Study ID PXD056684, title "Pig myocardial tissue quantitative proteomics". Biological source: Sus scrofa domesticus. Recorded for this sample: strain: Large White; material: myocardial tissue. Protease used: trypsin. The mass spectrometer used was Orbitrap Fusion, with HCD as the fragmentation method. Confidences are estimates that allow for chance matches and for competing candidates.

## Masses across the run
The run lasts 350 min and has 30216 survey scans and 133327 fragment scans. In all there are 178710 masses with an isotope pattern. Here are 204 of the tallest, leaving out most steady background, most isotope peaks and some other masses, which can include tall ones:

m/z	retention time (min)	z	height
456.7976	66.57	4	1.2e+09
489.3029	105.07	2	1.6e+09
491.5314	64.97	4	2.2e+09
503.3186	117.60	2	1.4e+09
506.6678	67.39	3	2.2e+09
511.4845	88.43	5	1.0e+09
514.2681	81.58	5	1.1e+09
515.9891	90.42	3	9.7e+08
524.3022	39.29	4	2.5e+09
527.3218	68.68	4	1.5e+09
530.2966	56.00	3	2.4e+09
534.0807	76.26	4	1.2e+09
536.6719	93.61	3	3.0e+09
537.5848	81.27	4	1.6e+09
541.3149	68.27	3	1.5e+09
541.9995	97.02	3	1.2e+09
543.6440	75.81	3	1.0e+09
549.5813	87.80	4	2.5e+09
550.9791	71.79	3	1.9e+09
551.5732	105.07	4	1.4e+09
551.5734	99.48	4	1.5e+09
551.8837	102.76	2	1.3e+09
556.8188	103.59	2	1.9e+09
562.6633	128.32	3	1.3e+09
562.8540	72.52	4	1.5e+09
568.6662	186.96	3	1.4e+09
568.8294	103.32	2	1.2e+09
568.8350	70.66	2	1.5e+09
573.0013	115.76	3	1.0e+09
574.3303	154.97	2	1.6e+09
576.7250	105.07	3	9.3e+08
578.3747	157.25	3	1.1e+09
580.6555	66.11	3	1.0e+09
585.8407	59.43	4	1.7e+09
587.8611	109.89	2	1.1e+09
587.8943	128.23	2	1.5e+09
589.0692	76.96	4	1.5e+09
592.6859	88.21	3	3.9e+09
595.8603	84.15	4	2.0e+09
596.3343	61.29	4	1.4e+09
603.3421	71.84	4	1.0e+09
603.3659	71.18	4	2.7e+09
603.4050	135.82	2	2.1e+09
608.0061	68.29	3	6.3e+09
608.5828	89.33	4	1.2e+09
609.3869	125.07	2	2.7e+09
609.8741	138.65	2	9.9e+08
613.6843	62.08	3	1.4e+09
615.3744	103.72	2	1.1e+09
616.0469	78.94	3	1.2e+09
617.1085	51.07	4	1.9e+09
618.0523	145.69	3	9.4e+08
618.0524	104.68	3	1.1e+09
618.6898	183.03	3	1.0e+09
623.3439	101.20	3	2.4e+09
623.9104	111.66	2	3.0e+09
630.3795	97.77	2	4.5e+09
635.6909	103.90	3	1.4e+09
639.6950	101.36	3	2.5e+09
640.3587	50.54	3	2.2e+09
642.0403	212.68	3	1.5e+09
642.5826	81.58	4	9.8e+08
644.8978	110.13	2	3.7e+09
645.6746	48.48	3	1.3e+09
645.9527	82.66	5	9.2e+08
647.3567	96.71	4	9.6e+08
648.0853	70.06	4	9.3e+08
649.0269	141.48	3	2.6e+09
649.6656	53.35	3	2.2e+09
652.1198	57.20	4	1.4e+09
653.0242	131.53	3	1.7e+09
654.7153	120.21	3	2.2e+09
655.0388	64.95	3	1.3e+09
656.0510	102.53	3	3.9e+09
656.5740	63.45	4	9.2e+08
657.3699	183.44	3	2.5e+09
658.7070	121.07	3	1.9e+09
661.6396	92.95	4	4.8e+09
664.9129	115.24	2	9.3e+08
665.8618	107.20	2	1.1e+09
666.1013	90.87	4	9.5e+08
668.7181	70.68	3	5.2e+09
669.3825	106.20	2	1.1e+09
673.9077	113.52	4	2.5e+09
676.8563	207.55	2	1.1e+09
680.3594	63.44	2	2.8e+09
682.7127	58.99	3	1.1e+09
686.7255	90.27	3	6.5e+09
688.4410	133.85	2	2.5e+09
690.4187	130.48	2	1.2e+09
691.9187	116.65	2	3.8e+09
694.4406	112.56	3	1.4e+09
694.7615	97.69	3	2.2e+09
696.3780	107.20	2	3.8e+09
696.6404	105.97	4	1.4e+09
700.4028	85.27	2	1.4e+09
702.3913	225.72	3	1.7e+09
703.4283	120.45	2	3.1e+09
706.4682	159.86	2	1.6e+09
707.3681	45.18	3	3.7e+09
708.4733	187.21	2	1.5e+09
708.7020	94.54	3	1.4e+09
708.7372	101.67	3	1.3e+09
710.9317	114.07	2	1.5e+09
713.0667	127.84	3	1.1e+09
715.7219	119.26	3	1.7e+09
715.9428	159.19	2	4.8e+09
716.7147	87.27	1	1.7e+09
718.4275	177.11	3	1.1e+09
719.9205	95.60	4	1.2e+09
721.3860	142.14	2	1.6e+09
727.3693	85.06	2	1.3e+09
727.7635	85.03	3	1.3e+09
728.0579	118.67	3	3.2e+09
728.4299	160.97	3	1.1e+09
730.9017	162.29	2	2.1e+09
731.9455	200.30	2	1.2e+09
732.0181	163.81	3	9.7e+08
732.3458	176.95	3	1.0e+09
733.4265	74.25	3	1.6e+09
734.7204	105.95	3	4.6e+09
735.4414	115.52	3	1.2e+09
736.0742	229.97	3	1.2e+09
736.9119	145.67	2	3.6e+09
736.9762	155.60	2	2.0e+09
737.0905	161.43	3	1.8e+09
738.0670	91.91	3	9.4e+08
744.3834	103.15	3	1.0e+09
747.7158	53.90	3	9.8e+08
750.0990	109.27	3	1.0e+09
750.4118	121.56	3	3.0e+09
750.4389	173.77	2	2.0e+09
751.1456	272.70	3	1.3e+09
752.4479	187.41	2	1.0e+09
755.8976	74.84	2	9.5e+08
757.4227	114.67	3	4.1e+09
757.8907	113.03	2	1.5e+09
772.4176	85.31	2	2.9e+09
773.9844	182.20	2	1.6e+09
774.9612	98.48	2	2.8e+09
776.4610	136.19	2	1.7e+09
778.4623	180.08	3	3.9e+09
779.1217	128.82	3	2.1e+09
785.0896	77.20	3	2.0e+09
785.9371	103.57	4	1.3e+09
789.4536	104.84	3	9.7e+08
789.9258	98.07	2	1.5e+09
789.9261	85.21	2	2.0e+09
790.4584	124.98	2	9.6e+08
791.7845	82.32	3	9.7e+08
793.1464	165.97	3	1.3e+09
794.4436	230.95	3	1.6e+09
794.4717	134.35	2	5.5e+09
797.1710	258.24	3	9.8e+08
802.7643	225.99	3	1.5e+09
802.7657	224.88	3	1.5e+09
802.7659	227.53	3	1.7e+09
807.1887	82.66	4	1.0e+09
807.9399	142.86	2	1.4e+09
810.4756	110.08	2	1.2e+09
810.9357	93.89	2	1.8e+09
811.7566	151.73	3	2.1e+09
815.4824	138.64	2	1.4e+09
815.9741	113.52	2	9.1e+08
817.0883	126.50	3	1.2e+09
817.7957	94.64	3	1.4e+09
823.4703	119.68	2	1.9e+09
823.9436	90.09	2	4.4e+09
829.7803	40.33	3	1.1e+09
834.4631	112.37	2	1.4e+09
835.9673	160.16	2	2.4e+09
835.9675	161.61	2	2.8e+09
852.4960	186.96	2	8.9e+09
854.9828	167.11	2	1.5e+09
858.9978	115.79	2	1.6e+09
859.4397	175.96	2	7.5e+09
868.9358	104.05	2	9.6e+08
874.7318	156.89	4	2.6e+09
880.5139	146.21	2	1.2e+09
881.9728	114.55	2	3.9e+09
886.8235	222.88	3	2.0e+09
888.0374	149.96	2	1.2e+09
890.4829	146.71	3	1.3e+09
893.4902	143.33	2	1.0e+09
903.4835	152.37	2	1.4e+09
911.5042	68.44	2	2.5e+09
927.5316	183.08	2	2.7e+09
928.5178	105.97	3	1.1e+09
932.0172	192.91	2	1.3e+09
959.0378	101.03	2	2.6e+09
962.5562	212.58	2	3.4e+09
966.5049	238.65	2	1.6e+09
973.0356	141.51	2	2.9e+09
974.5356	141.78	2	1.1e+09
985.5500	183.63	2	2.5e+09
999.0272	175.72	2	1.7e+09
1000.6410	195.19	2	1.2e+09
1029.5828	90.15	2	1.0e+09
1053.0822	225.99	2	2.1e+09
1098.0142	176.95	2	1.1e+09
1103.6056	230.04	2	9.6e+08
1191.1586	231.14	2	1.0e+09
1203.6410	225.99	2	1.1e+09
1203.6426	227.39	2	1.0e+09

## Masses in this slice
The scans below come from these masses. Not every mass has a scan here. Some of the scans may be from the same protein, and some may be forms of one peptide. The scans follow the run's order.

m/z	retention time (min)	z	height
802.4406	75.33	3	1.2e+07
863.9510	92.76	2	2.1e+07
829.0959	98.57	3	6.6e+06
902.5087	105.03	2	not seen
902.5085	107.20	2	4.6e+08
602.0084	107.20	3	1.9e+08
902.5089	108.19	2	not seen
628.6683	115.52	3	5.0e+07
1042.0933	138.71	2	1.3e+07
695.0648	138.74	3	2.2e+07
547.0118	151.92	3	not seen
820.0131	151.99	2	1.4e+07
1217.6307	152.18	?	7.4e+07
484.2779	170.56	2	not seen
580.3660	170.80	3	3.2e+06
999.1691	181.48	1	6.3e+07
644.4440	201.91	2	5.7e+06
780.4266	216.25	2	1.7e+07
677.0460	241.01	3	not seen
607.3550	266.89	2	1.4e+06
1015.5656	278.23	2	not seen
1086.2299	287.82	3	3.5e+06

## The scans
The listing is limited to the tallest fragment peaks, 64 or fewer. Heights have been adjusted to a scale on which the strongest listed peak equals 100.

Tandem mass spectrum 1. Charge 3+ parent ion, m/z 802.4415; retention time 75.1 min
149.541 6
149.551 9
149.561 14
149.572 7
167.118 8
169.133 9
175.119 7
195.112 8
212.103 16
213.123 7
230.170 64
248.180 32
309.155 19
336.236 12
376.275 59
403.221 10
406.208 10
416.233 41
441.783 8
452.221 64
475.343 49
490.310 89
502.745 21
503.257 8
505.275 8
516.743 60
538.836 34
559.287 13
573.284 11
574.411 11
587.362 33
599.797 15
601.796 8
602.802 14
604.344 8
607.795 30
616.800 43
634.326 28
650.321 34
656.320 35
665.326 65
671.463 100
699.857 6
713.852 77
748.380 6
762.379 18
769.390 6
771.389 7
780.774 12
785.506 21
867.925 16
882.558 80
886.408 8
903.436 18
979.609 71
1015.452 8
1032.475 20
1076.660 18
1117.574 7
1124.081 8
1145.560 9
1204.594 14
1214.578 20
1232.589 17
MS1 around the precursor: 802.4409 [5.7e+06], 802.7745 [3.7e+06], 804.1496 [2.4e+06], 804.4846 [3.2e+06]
What it could be:
1. [TMT6plex]-ADSREDEISPPPPNPVVK[TMT6plex]: confident
Fragment assignments: 167.118 = int. PP-CO; 195.112 = int. PP; 212.103 = int. PN; 230.170 = cleaved tag; 309.155 = int. PPN; 336.236 = y4 2+; 376.275 = y1; 406.208 = int. PPPN; 416.233 = b2; 441.783 = y6 2+; 452.221 = b6 2+; 475.343 = y2; 490.310 = y7 2+; 503.257 = int. PPPPN; 505.275 = int. PPNPV; 516.743 = b7 2+; 538.836 = y8 2+; 573.284 = b8 2+; 574.411 = y3; 587.362 = y9 2+; 604.344 = int. PPNPVV; 607.795 = b9-H2O 2+; 616.800 = b9 2+; 656.320 = b10-H2O 2+; 665.326 = b10 2+; 671.463 = y4; 713.852 = b11 2+; 762.379 = b12 2+; 771.389 = b5-NH3; 785.506 = y5; 867.925 = b14 2+; 882.558 = y6; 886.408 = b6-NH3; 903.436 = b6; 979.609 = y7; 1015.452 = b7-NH3; 1032.475 = b7; 1076.660 = y8; 1145.560 = b8; 1204.594 = a9; 1214.578 = b9-H2O; 1232.589 = b9

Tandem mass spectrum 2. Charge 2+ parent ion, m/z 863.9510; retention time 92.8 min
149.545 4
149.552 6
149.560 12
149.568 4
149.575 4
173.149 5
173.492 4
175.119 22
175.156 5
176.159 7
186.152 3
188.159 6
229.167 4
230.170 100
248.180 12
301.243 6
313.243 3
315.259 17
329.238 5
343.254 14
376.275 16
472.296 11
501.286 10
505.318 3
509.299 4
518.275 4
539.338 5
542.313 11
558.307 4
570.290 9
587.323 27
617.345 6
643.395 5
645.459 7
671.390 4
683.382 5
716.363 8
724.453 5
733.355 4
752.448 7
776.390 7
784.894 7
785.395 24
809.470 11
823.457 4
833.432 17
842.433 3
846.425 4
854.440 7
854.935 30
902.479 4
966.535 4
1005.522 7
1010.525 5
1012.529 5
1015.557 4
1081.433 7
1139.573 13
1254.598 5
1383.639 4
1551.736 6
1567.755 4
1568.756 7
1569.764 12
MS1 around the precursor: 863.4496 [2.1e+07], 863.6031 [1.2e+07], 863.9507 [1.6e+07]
What it could be:
1. [TMT6plex]-VGDGIVC[Carbamidomethyl]YEEK[TMT6plex]: likely
Fragment assignments: 230.170 = cleaved tag; 301.243 = a1; 329.238 = b1; 376.275 = y1; 501.286 = b3; 505.318 = y2; 558.307 = b4; 643.395 = a5; 671.390 = b5; 752.448 = b6-H2O

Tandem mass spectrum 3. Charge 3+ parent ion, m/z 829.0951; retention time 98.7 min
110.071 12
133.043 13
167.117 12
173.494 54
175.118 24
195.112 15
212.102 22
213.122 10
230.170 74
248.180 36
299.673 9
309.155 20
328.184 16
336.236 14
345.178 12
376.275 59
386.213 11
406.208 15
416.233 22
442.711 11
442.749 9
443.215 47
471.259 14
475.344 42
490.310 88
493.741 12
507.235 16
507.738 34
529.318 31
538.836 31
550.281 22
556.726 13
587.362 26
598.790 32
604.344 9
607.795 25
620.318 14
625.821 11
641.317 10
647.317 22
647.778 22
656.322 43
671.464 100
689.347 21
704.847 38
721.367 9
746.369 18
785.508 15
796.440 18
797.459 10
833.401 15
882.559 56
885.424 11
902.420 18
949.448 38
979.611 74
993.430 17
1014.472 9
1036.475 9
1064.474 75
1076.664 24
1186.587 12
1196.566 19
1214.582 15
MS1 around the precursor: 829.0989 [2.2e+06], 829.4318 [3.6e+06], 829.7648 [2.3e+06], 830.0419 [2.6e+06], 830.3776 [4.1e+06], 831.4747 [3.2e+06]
Compared with scan 1, the neutral mass is about 79.96 Da heavier. Recurring here: that scan's y4 2+, y5, y6, y7, y7 2+, y8, y8 2+ and y9 2+. Moved by the same mass, divided by the ion's charge: scan 1's b7 2+ to 556.726.
What it could be:
1. [TMT6plex]-ADS[Phospho]REDEISPPPPNPVVK[TMT6plex]: probable
Fragment assignments: 167.117 = int. PP-CO; 195.112 = int. PP; 212.102 = int. PN; 230.170 = cleaved tag; 309.155 = int. PPN; 336.236 = y4 2+; 376.275 = y1; 406.208 = int. PPPN; 416.233 = b2; 443.215 = b6-H3PO4 2+; 475.344 = y2; 490.310 = y7 2+; 507.738 = b7-H3PO4 2+; 538.836 = y8 2+; 556.726 = b7 2+; 587.362 = y9 2+; 604.344 = int. PPNPVV; 607.795 = b9-H3PO4 2+; 647.778 = b9-H2O 2+; 656.322 = b10-H3PO4 2+; 671.464 = y4; 704.847 = b11-H3PO4 2+; 785.508 = y5; 796.440 = parent-H3PO4 3+; 882.559 = y6; 885.424 = b6-H3PO4; 979.611 = y7; 1014.472 = b7-H3PO4; 1076.664 = y8; 1214.582 = b9-H3PO4

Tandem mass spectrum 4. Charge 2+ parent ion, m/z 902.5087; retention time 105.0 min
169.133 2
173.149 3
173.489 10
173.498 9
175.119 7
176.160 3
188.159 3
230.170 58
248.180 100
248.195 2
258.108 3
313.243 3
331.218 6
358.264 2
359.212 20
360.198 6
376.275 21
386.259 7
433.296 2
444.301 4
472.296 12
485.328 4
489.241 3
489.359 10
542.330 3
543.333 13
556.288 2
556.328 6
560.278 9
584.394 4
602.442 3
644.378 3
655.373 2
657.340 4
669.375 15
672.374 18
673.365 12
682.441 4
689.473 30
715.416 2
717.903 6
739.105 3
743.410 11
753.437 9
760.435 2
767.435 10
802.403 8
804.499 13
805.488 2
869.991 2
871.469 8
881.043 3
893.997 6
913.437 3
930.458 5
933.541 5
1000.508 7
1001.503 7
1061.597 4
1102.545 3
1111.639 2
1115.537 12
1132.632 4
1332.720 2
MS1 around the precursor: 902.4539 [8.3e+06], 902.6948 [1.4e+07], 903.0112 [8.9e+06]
What it could be:
1. [TMT6plex]-ELAEAQEDSILK[TMT6plex]: confident
Fragment assignments: 230.170 = cleaved tag; 331.218 = a1; 358.264 = y1-H2O; 359.212 = b1; 376.275 = y1; 444.301 = a2; 472.296 = b2; 489.359 = y2; 543.333 = b3; 602.442 = y3; 644.378 = a4; 672.374 = b4; 689.473 = y4; 715.416 = a5; 743.410 = b5; 804.499 = y5; 871.469 = b6; 893.997 = parent-NH3 2+; 933.541 = y6; 1000.508 = b7; 1001.503 = b7 isotope; 1061.597 = y7; 1115.537 = b8; 1132.632 = y8; 1332.720 = y10

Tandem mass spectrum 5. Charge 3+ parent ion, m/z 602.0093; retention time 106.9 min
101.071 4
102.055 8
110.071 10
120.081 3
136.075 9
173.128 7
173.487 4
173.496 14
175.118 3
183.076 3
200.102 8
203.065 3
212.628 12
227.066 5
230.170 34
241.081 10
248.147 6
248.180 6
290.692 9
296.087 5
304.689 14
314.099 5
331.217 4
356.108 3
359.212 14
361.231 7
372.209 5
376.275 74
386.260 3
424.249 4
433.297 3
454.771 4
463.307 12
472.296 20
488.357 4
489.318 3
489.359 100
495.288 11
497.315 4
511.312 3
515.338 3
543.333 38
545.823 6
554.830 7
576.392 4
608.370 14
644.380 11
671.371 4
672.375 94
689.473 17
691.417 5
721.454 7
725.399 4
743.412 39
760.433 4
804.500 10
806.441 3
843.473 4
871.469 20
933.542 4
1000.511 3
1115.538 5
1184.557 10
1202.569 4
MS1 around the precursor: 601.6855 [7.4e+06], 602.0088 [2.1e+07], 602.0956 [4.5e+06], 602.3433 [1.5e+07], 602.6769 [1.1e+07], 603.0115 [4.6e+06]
The same neutral mass as scan 4, at another charge, but 2 min later. The peaks in common include scan 4's b6, b7, b8, y1, y2, y4, y5 and y6.
What it could be:
1. [TMT6plex]-ELAEAQEDSILK[TMT6plex]: confident
Fragment assignments: 101.071 = immonium Q; 102.055 = immonium E; 200.102 = int. AQ; 203.065 = int. DS; 230.170 = cleaved tag; 331.217 = a1; 359.212 = b1; 376.275 = y1; 472.296 = b2; 489.359 = y2; 515.338 = a3; 543.333 = b3; 644.380 = a4; 672.375 = b4; 689.473 = y4; 725.399 = b5-H2O; 743.412 = b5; 804.500 = y5; 843.473 = a6; 871.469 = b6; 933.542 = y6; 1000.511 = b7; 1115.538 = b8; 1184.557 = b9-H2O; 1202.569 = b9

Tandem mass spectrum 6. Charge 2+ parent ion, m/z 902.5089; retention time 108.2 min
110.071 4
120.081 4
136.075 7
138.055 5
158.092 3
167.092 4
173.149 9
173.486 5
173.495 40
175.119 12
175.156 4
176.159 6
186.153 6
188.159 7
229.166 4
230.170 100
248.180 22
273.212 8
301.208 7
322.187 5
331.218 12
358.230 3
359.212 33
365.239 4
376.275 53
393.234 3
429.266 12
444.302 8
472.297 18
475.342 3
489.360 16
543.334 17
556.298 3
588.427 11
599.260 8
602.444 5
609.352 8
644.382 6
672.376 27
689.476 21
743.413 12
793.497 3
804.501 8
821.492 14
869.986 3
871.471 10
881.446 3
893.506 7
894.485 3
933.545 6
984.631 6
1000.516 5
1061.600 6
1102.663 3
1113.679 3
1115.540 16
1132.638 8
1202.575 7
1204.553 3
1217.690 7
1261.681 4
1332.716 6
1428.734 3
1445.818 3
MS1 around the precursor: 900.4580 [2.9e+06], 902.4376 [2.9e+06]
The same precursor as scan 4, but 3 min later. The peaks in common include that scan's y2, y3, y4, y5, y6, y7, y8 and y10.
What it could be:
1. [TMT6plex]-ELAEAQEDSILK[TMT6plex]: confident
Fragment assignments: 230.170 = cleaved tag; 331.218 = a1; 359.212 = b1; 376.275 = y1; 444.302 = a2; 472.297 = b2; 489.360 = y2; 543.334 = b3; 602.444 = y3; 644.382 = a4; 672.376 = b4; 689.476 = y4; 743.413 = b5; 804.501 = y5; 871.471 = b6; 893.506 = parent-H2O 2+; 933.545 = y6; 1000.516 = b7; 1061.600 = y7; 1115.540 = b8; 1132.638 = y8; 1202.575 = b9; 1261.681 = y9; 1332.716 = y10; 1428.734 = b11

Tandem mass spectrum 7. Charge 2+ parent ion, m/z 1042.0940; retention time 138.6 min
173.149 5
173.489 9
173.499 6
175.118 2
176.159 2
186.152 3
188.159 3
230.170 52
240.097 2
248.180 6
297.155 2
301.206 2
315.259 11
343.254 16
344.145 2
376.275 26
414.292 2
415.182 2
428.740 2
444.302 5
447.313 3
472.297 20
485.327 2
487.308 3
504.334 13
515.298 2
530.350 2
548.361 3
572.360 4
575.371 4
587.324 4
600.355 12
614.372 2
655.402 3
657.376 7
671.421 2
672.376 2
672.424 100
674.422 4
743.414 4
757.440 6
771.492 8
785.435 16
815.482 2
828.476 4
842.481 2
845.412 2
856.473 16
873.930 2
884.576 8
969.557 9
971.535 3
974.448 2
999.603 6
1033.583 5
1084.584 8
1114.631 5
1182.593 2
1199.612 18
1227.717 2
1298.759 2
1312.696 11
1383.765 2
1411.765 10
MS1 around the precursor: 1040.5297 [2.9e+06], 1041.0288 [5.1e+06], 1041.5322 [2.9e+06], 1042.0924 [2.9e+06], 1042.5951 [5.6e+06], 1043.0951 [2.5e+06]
What it could be:
1. [TMT6plex]-LEQGQAIDDLVPAQK[TMT6plex]: confident
Fragment assignments: 230.170 = cleaved tag; 297.155 = int. PAQ; 315.259 = a1; 343.254 = b1; 344.145 = int. IDD; 376.275 = y1; 415.182 = int. AIDD; 444.302 = a2; 472.297 = b2; 487.308 = y2-NH3; 504.334 = y2; 572.360 = a3; 575.371 = y3; 600.355 = b3; 655.402 = y4-NH3; 657.376 = b4; 672.424 = y4; 757.440 = a5; 771.492 = y5; 785.435 = b5; 828.476 = a6; 856.473 = b6; 884.576 = y6; 969.557 = b7; 999.603 = y7; 1033.583 = parent-NH3 2+; 1084.584 = b8; 1114.631 = y8; 1182.593 = b9-NH3; 1199.612 = b9; 1227.717 = y9; 1298.759 = y10; 1312.696 = b10; 1383.765 = a11; 1411.765 = b11
Likely co-fragmented peptide: [TMT6plex]-LEDEEEMNAELTAK[TMT6plex] [z=2] - 447.313 = y2; 548.361 = y3; 587.324 = b3; 845.412 = b5; 974.448 = b6

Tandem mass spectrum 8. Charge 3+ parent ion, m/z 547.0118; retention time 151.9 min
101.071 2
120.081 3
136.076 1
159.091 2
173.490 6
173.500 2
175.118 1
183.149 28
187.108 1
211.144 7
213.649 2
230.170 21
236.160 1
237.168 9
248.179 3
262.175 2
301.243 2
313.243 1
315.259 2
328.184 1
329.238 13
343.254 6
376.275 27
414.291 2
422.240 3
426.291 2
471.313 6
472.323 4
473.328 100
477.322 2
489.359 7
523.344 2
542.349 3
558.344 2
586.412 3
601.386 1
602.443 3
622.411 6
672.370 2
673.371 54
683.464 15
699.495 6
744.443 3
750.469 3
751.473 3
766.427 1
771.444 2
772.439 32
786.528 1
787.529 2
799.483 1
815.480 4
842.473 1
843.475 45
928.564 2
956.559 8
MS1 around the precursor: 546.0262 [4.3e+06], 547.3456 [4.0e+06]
What it could be:
1. [TMT6plex]-LQSDVAIPIPK[TMT6plex]: confident
Fragment assignments: 101.071 = immonium Q; 183.149 = int. IP-CO; 211.144 = int. IP; 230.170 = cleaved tag; 237.168 = y2 2+; 315.259 = a1; 343.254 = b1; 376.275 = y1; 471.313 = b2; 473.328 = y2; 558.344 = b3; 586.412 = y3; 673.371 = b4; 683.464 = y4; 744.443 = a5; 772.439 = b5; 815.480 = a6; 843.475 = b6; 928.564 = a7; 956.559 = b7
Likely co-fragmented peptide: [TMT6plex]-VPPVQVSPLIK[TMT6plex] [z=3] - 426.291 = b2; 489.359 = y2; 523.344 = b3; 602.443 = y3; 622.411 = b4; 699.495 = y4; 750.469 = b5; 786.528 = y5

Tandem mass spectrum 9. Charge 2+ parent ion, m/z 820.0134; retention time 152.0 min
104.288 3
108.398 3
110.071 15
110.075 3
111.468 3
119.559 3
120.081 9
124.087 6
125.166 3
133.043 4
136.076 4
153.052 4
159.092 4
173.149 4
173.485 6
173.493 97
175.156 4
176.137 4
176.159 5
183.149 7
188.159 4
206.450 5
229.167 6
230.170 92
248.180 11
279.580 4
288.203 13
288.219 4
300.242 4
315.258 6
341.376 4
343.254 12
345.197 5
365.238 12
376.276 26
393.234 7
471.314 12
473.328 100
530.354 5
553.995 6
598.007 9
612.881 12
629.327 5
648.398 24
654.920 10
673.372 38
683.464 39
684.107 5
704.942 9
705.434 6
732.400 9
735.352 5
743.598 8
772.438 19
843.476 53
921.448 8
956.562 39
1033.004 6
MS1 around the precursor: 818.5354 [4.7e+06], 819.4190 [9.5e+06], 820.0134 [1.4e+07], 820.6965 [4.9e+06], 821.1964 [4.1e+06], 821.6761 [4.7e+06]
The same neutral mass as scan 8, in a different charge state and at about the same time. Recurring here: that scan's b2, b4, b5, b6, b7, y1, y2 and y4.
What it could be:
1. [TMT6plex]-LQSDVAIPIPK[TMT6plex]: confident
Fragment assignments: 230.170 = cleaved tag; 315.258 = a1; 343.254 = b1; 376.276 = y1; 471.314 = b2; 473.328 = y2; 530.354 = a3; 673.372 = b4; 683.464 = y4; 772.438 = b5; 843.476 = b6; 956.562 = b7

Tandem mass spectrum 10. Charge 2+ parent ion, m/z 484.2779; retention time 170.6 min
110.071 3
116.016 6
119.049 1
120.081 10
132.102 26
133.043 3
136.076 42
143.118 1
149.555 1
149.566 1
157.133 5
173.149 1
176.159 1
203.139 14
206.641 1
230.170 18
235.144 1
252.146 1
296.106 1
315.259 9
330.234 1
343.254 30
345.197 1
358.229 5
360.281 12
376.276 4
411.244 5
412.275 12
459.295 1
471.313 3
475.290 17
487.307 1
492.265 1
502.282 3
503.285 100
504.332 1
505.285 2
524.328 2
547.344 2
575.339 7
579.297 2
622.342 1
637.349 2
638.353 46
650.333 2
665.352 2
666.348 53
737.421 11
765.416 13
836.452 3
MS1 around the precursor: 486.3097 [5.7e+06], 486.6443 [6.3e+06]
What it could be:
1. [TMT6plex]-LFGM[Oxidation]AAL: confident
Fragment assignments: 120.081 = immonium F; 132.102 = y1; 203.139 = y2; 230.170 = cleaved tag; 315.259 = a1; 343.254 = b1; 547.344 = b3; 737.421 = a5; 765.416 = b5; 836.452 = b6

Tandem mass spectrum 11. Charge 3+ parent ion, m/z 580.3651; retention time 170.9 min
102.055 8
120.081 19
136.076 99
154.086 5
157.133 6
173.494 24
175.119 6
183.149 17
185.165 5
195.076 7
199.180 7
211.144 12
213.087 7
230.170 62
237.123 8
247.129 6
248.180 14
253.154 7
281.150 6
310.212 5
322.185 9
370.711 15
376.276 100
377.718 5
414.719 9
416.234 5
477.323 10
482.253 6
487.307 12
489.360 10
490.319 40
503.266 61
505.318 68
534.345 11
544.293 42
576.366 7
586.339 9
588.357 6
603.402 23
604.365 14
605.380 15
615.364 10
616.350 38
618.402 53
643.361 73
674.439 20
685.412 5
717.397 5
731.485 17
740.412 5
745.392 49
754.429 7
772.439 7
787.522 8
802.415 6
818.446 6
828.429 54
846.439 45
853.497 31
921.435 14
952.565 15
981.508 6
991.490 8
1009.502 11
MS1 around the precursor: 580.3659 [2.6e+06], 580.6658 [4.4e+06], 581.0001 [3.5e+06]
What it could be:
1. [TMT6plex]-DAQVPIVLAINK[TMT6plex]: confident
Fragment assignments: 230.170 = cleaved tag; 310.212 = int. VPI; 376.276 = y1; 416.234 = b2; 490.319 = y2; 544.293 = b3; 603.402 = y3; 615.364 = a4; 643.361 = b4; 674.439 = y4; 740.412 = b5; 787.522 = y5; 853.497 = b6; 952.565 = b7

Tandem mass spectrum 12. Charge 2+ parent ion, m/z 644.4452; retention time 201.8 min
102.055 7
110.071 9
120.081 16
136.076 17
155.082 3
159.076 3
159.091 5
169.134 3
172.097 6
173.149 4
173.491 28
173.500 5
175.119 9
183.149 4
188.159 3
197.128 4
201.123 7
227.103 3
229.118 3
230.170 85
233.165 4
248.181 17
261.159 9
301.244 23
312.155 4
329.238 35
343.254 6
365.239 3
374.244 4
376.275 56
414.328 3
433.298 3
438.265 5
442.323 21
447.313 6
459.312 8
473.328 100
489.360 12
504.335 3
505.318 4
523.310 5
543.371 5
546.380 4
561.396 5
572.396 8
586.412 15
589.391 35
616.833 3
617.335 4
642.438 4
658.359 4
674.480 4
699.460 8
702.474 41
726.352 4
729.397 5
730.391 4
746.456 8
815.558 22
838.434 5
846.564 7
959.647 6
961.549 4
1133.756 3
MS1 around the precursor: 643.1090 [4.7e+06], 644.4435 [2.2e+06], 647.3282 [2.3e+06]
What it could be:
1. [TMT6plex]-VLFLIPK[TMT6plex]: confident
Fragment assignments: 120.081 = immonium F; 230.170 = cleaved tag; 233.165 = int. LF-CO; 261.159 = int. LF; 301.244 = a1; 329.238 = b1; 374.244 = int. LFL; 376.275 = y1; 414.328 = a2; 442.323 = b2; 473.328 = y2; 561.396 = a3; 586.412 = y3; 589.391 = b3; 674.480 = a4; 702.474 = b4; 815.558 = b5; 846.564 = y5; 959.647 = y6

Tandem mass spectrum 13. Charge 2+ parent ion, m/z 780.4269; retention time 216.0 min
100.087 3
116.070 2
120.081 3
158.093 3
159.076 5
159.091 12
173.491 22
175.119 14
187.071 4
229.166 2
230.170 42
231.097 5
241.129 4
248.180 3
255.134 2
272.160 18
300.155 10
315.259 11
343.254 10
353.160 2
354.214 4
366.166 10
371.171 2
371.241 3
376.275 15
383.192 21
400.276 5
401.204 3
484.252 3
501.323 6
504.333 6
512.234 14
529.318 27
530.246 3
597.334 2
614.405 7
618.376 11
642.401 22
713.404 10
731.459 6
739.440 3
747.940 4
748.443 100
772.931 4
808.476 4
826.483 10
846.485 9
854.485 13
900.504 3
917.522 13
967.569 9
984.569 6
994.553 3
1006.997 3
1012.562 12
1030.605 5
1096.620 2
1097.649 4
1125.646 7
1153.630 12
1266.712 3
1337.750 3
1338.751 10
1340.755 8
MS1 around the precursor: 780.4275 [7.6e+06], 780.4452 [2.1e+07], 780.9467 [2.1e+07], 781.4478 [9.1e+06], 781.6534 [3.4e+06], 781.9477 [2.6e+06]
What it could be: not identified

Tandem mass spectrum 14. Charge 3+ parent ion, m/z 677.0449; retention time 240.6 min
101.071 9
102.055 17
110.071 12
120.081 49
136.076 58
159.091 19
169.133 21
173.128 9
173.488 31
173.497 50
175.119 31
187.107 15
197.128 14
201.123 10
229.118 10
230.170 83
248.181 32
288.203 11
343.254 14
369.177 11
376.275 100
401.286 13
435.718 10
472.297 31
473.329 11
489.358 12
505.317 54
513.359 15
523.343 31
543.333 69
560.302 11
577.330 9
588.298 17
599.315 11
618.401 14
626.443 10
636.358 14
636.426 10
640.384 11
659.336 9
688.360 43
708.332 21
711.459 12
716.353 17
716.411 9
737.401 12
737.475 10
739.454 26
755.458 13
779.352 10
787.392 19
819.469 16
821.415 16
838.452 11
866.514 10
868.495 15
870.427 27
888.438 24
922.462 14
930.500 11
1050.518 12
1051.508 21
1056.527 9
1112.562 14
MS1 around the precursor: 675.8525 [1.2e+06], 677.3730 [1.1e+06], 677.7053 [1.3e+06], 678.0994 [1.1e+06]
What it could be:
1. [TMT6plex]-FC[Carbamidomethyl]NGLTQIETLFK[TMT6plex]: confident
Fragment assignments: 101.071 = immonium Q; 102.055 = immonium E; 120.081 = immonium F; 230.170 = cleaved tag; 376.275 = y1; 523.343 = y2; 636.426 = y3; 708.332 = b4; 737.475 = y4; 821.415 = b5; 866.514 = y5; 922.462 = b6; 1050.518 = b7

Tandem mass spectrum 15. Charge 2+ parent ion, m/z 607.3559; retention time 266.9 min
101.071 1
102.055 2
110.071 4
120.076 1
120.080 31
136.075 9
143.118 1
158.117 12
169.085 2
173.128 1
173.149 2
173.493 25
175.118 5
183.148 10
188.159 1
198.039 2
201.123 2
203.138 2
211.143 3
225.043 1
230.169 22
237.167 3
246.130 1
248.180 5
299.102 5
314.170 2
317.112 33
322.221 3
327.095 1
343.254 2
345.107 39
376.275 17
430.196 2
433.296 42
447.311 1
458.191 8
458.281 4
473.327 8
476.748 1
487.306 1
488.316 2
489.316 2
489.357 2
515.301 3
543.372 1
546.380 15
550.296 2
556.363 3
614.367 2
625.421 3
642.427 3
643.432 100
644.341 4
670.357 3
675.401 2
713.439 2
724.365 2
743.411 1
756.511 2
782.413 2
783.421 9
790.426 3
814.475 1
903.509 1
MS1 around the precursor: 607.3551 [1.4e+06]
What it could be: not identified

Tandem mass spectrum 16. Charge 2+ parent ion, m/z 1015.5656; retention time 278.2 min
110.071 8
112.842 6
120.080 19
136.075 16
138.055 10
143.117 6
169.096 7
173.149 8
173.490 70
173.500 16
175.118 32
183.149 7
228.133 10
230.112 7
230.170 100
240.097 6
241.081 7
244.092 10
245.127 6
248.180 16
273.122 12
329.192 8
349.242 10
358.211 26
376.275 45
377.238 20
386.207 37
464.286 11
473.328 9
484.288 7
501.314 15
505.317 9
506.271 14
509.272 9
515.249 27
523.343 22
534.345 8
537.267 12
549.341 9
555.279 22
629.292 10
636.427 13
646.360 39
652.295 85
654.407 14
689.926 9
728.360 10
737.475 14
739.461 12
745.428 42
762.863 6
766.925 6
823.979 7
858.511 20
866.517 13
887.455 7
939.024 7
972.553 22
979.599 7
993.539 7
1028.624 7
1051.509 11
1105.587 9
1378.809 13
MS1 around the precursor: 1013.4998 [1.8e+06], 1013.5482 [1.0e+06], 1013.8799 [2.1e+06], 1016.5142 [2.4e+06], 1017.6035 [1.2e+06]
Against scan 14, the neutral mass is about 1.00 Da heavier. Recurring here: that scan's y1, y2, y3, y4 and y5. Shifted by that mass: scan 14's b7 to 1051.509.
What it could be:
1. [TMT6plex]-FC[Carbamidomethyl]N[Deamidated]GLTQIETLFK[TMT6plex]: probable
Fragment assignments: 120.080 = immonium F; 230.170 = cleaved tag; 349.242 = a1; 376.275 = y1; 377.238 = b1; 509.272 = a2; 523.343 = y2; 537.267 = b2; 636.427 = y3; 652.295 = b3; 737.475 = y4; 866.517 = y5; 979.599 = y6; 1051.509 = b7; 1378.809 = y10

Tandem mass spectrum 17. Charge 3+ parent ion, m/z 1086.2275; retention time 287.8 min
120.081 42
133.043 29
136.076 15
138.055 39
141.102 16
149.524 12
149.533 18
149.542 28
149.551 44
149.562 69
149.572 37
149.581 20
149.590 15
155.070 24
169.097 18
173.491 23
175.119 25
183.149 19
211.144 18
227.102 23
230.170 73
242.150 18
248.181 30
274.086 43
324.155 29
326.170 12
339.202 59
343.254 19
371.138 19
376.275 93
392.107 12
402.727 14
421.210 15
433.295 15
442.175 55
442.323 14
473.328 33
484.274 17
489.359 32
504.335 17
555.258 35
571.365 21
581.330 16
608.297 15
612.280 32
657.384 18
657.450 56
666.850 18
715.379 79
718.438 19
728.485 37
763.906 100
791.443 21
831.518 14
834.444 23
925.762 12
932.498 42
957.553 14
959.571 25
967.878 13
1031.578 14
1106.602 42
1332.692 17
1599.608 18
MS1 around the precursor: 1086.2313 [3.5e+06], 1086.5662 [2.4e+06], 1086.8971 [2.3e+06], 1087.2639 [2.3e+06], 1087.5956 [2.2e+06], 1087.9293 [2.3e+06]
What it could be:
1. [Acetyl]-AC[Carbamidomethyl]PALGLEALQPLQPEPPPEPAFSEAQK[TMT6plex]: probable
Fragment assignments: 120.081 = immonium F; 133.043 = immonium C(cam); 230.170 = cleaved tag; 242.150 = int. ALG; 274.086 = b2; 324.155 = int. PEP; 339.202 = int. LQP; 371.138 = b3; 376.275 = y1; 421.210 = int. PEPP; 442.175 = b4; 504.335 = y2; 555.258 = b5; 581.330 = int. PALGLE; 612.280 = b6; 666.850 = y10 2+; 715.379 = y11 2+; 763.906 = y12 2+; 791.443 = y5; 1106.602 = y8; 1332.692 = y10

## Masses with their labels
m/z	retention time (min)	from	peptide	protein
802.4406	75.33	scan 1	[TMT6plex]-ADSREDEISPPPPNPVVK[TMT6plex]	PRKAR1A
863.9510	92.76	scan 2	[TMT6plex]-VGDGIVC[Carbamidomethyl]YEEK[TMT6plex] (uncertain)	MTIF2, if the peptide is right
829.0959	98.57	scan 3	[TMT6plex]-ADS[Phospho]REDEISPPPPNPVVK[TMT6plex]	PRKAR1A
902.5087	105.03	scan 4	[TMT6plex]-ELAEAQEDSILK[TMT6plex]	ATP5ME
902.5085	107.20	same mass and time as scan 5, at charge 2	[TMT6plex]-ELAEAQEDSILK[TMT6plex]	ATP5ME
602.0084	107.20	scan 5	[TMT6plex]-ELAEAQEDSILK[TMT6plex]	ATP5ME
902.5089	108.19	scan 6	[TMT6plex]-ELAEAQEDSILK[TMT6plex]	ATP5ME
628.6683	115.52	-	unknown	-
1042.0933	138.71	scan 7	[TMT6plex]-LEQGQAIDDLVPAQK[TMT6plex]	CKB
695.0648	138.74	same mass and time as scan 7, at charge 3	[TMT6plex]-LEQGQAIDDLVPAQK[TMT6plex]	CKB
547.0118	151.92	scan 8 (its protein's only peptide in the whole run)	[TMT6plex]-LQSDVAIPIPK[TMT6plex]	CRYZ (rests on one peptide)
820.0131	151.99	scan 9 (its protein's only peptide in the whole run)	[TMT6plex]-LQSDVAIPIPK[TMT6plex]	CRYZ (rests on one peptide)
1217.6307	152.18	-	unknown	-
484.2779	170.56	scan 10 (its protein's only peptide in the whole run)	[TMT6plex]-LFGM[Oxidation]AAL	Olfactory receptor (A0A4X1T3W8) (rests on one peptide)
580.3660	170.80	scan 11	[TMT6plex]-DAQVPIVLAINK[TMT6plex]	MTIF2
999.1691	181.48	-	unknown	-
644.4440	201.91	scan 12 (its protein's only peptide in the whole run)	[TMT6plex]-VLFLIPK[TMT6plex]	Serine/threonine-protein kinase 26 (A0A4X1WA57) (rests on one peptide)
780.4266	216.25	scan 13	unknown	-
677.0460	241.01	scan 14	[TMT6plex]-FC[Carbamidomethyl]NGLTQIETLFK[TMT6plex]	CKB
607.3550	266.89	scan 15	unknown	-
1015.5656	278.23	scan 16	[TMT6plex]-FC[Carbamidomethyl]N[Deamidated]GLTQIETLFK[TMT6plex]	CKB
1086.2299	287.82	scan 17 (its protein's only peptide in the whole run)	[Acetyl]-AC[Carbamidomethyl]PALGLEALQPLQPEPPPEPAFSEAQK[TMT6plex]	LIM and calponin homology domains 1 (A0A8D1EVR7) (rests on one peptide)

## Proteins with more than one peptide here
- Scans 7, 14 and 16: 2 peptides of Creatine kinase B-type (CKB, Q29594). These scans cover residues 253-265 and 367-381 of its 381 residues.